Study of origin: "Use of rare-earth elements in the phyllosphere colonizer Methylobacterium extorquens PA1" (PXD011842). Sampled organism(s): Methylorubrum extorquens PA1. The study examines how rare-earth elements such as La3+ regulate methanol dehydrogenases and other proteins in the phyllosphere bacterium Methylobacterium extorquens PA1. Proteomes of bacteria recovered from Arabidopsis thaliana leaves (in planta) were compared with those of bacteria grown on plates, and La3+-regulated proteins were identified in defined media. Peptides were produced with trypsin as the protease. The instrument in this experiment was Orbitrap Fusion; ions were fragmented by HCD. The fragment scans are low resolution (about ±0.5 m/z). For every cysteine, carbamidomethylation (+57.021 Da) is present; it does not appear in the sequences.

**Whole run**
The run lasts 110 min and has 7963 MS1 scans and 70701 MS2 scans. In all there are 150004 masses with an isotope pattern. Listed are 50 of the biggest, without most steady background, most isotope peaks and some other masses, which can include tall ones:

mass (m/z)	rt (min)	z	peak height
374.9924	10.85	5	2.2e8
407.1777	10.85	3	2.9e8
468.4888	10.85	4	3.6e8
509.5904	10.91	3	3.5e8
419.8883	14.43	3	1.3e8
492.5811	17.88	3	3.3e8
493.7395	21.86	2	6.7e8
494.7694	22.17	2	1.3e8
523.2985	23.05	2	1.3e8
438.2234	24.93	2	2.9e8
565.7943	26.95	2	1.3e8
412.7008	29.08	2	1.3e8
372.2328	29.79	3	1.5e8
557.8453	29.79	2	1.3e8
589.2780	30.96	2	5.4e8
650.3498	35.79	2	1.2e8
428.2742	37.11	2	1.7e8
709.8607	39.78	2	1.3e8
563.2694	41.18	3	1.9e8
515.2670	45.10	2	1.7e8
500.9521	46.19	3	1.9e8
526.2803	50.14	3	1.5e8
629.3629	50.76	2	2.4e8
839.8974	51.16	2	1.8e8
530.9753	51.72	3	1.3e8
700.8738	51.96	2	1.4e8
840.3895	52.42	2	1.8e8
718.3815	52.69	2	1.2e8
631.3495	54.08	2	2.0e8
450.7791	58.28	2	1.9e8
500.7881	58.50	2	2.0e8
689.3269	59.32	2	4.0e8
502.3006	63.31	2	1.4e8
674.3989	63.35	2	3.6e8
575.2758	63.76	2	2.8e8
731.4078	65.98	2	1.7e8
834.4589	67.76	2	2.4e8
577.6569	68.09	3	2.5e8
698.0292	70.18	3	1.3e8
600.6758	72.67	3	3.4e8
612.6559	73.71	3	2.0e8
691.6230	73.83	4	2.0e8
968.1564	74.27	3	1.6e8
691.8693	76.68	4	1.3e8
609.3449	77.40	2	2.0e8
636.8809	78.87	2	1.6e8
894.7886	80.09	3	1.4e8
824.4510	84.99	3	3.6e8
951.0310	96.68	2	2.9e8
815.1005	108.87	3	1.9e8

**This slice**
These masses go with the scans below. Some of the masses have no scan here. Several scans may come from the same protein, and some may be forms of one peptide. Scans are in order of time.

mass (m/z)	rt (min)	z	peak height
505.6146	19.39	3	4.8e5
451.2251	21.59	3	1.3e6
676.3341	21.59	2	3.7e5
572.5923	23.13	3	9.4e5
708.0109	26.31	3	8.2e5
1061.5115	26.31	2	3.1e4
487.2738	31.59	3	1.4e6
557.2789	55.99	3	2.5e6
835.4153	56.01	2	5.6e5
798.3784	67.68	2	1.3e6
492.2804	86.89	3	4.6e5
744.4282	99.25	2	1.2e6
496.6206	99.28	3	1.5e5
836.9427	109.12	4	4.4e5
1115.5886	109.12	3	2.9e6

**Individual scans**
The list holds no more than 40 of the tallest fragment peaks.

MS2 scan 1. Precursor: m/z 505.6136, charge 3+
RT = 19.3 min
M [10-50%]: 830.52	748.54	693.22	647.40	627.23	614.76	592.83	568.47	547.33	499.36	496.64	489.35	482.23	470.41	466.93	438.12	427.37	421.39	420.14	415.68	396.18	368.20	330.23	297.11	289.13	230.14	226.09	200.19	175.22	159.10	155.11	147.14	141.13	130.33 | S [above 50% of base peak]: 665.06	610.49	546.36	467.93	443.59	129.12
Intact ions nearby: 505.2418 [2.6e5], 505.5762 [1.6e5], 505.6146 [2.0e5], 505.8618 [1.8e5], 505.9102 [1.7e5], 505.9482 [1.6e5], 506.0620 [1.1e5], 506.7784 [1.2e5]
Best match: AKPQAAVTTTGSLRN
Posterior probability: 99%
Protein: L,D-TPase catalytic domain-containing protein (TK0001_0471, A0A2N9AIC9, Methylorubrum extorquens)
Peak assignments: 200.19 is b2; 289.13 is y2; 297.11 is b3; 482.23 is y14+++; 489.35 is y4; 546.36 is y5; 547.33 is y5 iso1; 647.40 is y6; 748.54 is y7

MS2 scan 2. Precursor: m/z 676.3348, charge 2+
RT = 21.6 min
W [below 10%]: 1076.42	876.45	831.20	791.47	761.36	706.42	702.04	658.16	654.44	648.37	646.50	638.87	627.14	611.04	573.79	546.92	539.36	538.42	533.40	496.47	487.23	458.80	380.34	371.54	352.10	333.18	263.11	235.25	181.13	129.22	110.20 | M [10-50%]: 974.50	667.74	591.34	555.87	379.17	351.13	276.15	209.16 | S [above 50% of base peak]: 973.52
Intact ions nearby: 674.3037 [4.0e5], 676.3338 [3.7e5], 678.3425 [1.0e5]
Best match: VAAHPDDLAGETR
Posterior probability: 99%
Protein: Aminopeptidase (TK0001_0833, A0A2N9AJ98, Methylorubrum extorquens)
Peak assignments: 110.20 is H immonium; 276.15 is y2; 351.13 is a4; 379.17 is b4; 380.34 is b4 iso1; 487.23 is y9++; 533.40 is y5; 546.92 is y10-H2O++; 555.87 is y10++; 591.34 is b6; 627.14 is y12++; 646.50 is y6; 706.42 is b7; 761.36 is y7; 791.47 is a8; 876.45 is y8; 973.52 is y9; 974.50 is y9 iso1; 1076.42 is b11

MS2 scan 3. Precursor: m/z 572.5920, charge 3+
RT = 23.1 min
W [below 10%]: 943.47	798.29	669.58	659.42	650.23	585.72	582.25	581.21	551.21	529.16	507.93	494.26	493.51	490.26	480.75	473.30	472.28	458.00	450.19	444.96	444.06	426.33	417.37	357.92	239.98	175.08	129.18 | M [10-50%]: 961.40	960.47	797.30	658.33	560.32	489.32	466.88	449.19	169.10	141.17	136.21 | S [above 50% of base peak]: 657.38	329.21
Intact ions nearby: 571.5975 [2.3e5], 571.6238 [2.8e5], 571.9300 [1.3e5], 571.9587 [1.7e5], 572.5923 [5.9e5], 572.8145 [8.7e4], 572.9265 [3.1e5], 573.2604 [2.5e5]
Best match: ADEHQSEYVPANAER
Posterior probability: 99%
Protein: Aminopeptidase (TK0001_0833, A0A2N9AJ98, Methylorubrum extorquens)
Peak assignments: 136.21 is Y immonium; 169.10 is b2-H2O; 175.08 is y1; 329.21 is y6++; 480.75 is b8++; 489.32 is y4; 490.26 is y4 iso1; 560.32 is y5; 581.21 is b5; 650.23 is b6-H2O; 657.38 is y6; 658.33 is y6 iso1; 797.30 is b7; 798.29 is b7 iso1; 943.47 is b8-NH3; 960.47 is b8; 961.40 is b8 iso1

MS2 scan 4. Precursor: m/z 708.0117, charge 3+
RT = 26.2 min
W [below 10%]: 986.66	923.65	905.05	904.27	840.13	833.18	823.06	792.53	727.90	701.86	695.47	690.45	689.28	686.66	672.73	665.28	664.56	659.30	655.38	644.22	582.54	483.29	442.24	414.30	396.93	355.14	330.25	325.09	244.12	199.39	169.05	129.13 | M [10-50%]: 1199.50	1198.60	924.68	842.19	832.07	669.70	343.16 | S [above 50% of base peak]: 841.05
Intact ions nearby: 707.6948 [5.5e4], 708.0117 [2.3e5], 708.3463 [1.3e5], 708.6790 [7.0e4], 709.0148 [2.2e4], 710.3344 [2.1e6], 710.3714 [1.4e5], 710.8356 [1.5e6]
Best match: VDQVPEGAKPN(+0.98)GAAQPAGSGDR
Posterior probability: 85%
Lower-ranked matches: VDQVPEGAKPNGAAQ(+0.98)PAGSGDR [5%]
The fragments leave the site open.
Protein: Acetyltransferase component of pyruvate dehydrogenase complex (Mchl_3017, B7KRB9, Methylorubrum extorquens)
Peak assignments (best match): 325.09 is b3-H2O; 343.16 is b3; 414.30 is a4; 442.24 is b4; 659.30 is y7; 690.45 is y15-H2O++; 727.90 is y16++; 792.53 is y17++; 832.07 is y18-H2O++; 841.05 is y18++; 924.68 is b9; 986.66 is y11; 1198.60 is y13; 1199.50 is y13 iso1

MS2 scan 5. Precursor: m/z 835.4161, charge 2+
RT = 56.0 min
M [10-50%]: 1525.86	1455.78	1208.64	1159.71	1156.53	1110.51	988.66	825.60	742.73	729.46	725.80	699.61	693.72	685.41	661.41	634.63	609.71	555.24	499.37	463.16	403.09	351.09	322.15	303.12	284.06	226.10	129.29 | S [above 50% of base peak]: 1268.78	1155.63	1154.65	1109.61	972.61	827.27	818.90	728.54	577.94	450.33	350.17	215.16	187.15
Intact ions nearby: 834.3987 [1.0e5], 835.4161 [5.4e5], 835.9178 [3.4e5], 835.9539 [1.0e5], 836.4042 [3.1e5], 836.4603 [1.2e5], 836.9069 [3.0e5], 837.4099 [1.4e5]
Best match: TLSTISNEMKDFAGR
Posterior probability: 90%
Protein: Acetyltransferase component of pyruvate dehydrogenase complex (Mchl_3017, B7KRB9, Methylorubrum extorquens)
Peak assignments: 187.15 is a2; 215.16 is b2; 284.06 is b3-H2O; 303.12 is y3; 403.09 is b4; 450.33 is y4; 499.37 is b5-NH3; 577.94 is y10++; 634.63 is y11++; 693.72 is y6; 699.61 is b7-H2O; 728.54 is y13++; 1154.65 is y10; 1155.63 is y10 iso1; 1455.78 is y13

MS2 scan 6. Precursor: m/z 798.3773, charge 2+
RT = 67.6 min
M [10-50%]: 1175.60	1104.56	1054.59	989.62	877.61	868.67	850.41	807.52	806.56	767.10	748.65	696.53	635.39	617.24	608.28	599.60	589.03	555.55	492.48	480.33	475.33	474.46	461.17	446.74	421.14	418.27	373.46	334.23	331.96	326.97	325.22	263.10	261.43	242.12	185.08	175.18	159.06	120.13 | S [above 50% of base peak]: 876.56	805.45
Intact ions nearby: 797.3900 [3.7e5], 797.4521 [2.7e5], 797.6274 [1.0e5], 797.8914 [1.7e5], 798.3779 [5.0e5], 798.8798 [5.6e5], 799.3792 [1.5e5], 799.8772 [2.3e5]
Best match: SAFDADLAGLCTGAAR
Posterior probability: 99%
Protein: Aminopeptidase (TK0001_0833, A0A2N9AJ98, Methylorubrum extorquens)
Peak assignments: 120.13 is F immonium; 159.06 is b2; 175.18 is y1; 421.14 is b4; 475.33 is y5; 635.39 is y6; 805.45 is y8; 806.56 is y8 iso1; 876.56 is y9; 877.61 is y9 iso1; 989.62 is y10; 1104.56 is y11; 1175.60 is y12

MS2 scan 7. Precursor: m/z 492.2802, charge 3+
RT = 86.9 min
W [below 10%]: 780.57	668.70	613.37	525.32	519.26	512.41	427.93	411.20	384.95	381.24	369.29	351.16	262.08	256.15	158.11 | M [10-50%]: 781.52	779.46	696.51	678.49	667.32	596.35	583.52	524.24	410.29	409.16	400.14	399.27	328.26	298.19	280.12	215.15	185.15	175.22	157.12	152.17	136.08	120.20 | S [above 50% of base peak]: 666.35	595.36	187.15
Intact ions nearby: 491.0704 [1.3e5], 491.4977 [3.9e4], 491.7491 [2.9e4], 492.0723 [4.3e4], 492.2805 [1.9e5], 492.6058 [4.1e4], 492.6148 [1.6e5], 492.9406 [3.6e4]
Best match: TLIAPSILAADFSR
Posterior probability: 50%
Lower-ranked matches: TLLAPSILAADFSR [50%]
The I/L forms fit the peaks equally well.
Protein: Ribulose-phosphate 3-epimerase (rpe, A0AAX3WH95, Methylorubrum extorquens)
Peak assignments (best match): 120.20 is F immonium; 157.12 is y1-H2O; 175.22 is y1; 187.15 is a2; 215.15 is b2; 262.08 is y2; 298.19 is y5++; 328.26 is b3; 399.27 is b4; 409.16 is y3; 410.29 is y3 iso1; 524.24 is y4; 525.32 is y4 iso1; 583.52 is b6; 595.36 is y5; 596.35 is y5 iso1; 666.35 is y6; 667.32 is y6 iso1; 678.49 is b7-H2O or y13-H2O++; 696.51 is b7; 779.46 is y7; 780.57 is y7 iso1

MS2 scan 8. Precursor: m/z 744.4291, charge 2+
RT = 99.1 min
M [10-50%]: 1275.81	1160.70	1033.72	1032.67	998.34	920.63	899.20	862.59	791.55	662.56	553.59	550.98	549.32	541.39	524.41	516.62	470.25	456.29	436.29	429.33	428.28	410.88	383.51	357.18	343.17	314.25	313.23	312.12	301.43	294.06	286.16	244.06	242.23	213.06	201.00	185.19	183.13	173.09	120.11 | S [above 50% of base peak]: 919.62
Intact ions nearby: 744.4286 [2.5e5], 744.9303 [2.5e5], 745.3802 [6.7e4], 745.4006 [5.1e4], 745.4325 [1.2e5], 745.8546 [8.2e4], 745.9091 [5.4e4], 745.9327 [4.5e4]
Best match: VLDGALGAELIAAFK
Posterior probability: 99%
Protein: Acetyltransferase component of pyruvate dehydrogenase complex (Mchl_3017, B7KRB9, Methylorubrum extorquens)
Peak assignments: 120.11 is F immonium; 185.19 is a2; 213.06 is b2; 357.18 is a4; 428.28 is a5; 436.29 is y4; 456.29 is b5; 541.39 is a6; 549.32 is y5; 662.56 is y6; 791.55 is y7; 862.59 is y8; 919.62 is y9; 920.63 is y9 iso1; 1032.67 is y10; 1033.72 is y10 iso1; 1160.70 is y12; 1275.81 is y13

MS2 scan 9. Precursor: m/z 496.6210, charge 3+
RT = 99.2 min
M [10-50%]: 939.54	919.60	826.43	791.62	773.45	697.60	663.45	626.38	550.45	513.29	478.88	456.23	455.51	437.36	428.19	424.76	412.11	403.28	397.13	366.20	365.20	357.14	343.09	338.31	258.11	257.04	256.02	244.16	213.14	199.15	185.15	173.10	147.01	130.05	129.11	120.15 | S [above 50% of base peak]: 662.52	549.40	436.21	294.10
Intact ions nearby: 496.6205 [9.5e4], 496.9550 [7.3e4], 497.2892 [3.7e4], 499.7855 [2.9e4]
Same neutral mass as scan 8, at another charge and at about the same time. Shared peaks include scan 8's b2, b5, y4, y5, y6, y7 and y9.
Best match: VLDGALGAELIAAFK
Posterior probability: 99%
Protein: Acetyltransferase component of pyruvate dehydrogenase complex (Mchl_3017, B7KRB9, Methylorubrum extorquens)
Peak assignments: 120.15 is F immonium; 129.11 is y1-H2O; 147.01 is y1; 185.15 is a2; 213.14 is b2; 294.10 is y2; 357.14 is a4; 365.20 is y3; 366.20 is y3 iso1; 428.19 is a5; 436.21 is y4; 437.36 is y4 iso1; 456.23 is b5; 549.40 is y5; 550.45 is y5 iso1; 626.38 is b7; 662.52 is y6; 663.45 is y6 iso1; 791.62 is y7; 826.43 is b9; 919.60 is y9; 939.54 is b10

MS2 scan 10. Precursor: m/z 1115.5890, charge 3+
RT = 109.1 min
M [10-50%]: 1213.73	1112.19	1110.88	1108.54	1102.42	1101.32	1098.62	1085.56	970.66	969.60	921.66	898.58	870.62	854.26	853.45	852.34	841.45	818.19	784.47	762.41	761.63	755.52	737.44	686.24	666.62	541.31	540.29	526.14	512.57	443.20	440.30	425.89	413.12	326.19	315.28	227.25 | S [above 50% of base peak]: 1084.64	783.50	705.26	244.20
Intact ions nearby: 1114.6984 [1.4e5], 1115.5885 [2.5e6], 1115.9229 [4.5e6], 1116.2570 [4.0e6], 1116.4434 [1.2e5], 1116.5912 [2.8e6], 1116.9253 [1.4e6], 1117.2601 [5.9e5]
Best match: ILVAEGTADVPVNELIALIAEEGEDPGSVQAPK
Posterior probability: 90%
Protein: Acetyltransferase component of pyruvate dehydrogenase complex (Mchl_3017, B7KRB9, Methylorubrum extorquens)
Peak assignments: 227.25 is b2; 244.20 is y2; 315.28 is y3; 326.19 is b3; 443.20 is y4; 737.44 is b8-H2O; 755.52 is b8; 761.63 is b15++; 783.50 is y8; 784.47 is y8 iso1; 818.19 is b16++; 870.62 is b9; 898.58 is y9; 969.60 is b10; 970.66 is b10 iso1; 1084.64 is y11; 1085.56 is y11 iso1; 1213.73 is y12

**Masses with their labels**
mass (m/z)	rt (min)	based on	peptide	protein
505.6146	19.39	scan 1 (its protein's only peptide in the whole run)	AKPQAAVTTTGSLRN	L,D-TPase catalytic domain-containing protein (A0A2N9AIC9) (rests on one peptide)
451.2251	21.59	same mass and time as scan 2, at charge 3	VAAHPDDLAGETR	Aminopeptidase (A0A2N9AJ98)
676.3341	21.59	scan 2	VAAHPDDLAGETR	Aminopeptidase (A0A2N9AJ98)
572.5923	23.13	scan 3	ADEHQSEYVPANAER	Aminopeptidase (A0A2N9AJ98)
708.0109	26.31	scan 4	VDQVPEGAKPN(+0.98)GAAQPAGSGDR (site uncertain)	Acetyltransferase component of pyruvate dehydrogenase complex (B7KRB9)
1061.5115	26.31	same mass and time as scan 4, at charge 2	VDQVPEGAKPN(+0.98)GAAQPAGSGDR (site uncertain)	Acetyltransferase component of pyruvate dehydrogenase complex (B7KRB9)
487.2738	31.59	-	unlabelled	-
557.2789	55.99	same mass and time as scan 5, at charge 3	TLSTISNEMKDFAGR	Acetyltransferase component of pyruvate dehydrogenase complex (B7KRB9)
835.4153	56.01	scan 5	TLSTISNEMKDFAGR	Acetyltransferase component of pyruvate dehydrogenase complex (B7KRB9)
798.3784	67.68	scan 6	SAFDADLAGLCTGAAR	Aminopeptidase (A0A2N9AJ98)
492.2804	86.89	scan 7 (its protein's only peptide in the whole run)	TLIAPSILAADFSR (I or L uncertain)	rpe (rests on one peptide)
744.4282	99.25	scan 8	VLDGALGAELIAAFK	Acetyltransferase component of pyruvate dehydrogenase complex (B7KRB9)
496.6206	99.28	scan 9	VLDGALGAELIAAFK	Acetyltransferase component of pyruvate dehydrogenase complex (B7KRB9)
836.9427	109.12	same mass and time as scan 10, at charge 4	ILVAEGTADVPVNELIALIAEEGEDPGSVQAPK	Acetyltransferase component of pyruvate dehydrogenase complex (B7KRB9)
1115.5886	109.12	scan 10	ILVAEGTADVPVNELIALIAEEGEDPGSVQAPK	Acetyltransferase component of pyruvate dehydrogenase complex (B7KRB9)

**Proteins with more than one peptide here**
- Scans 2, 3 and 6: 3 peptides of Aminopeptidase (TK0001_0833, A0A2N9AJ98, Methylorubrum extorquens). These scans cover residues 43-57, 172-184 and 267-282 of its 612 residues.
- Scans 4, 5, 8, 9 and 10: 4 peptides of Acetyltransferase component of pyruvate dehydrogenase complex (Mchl_3017, B7KRB9, Methylorubrum extorquens). These scans cover residues 59-91, 123-144, 358-372 and 445-459 of its 470 residues.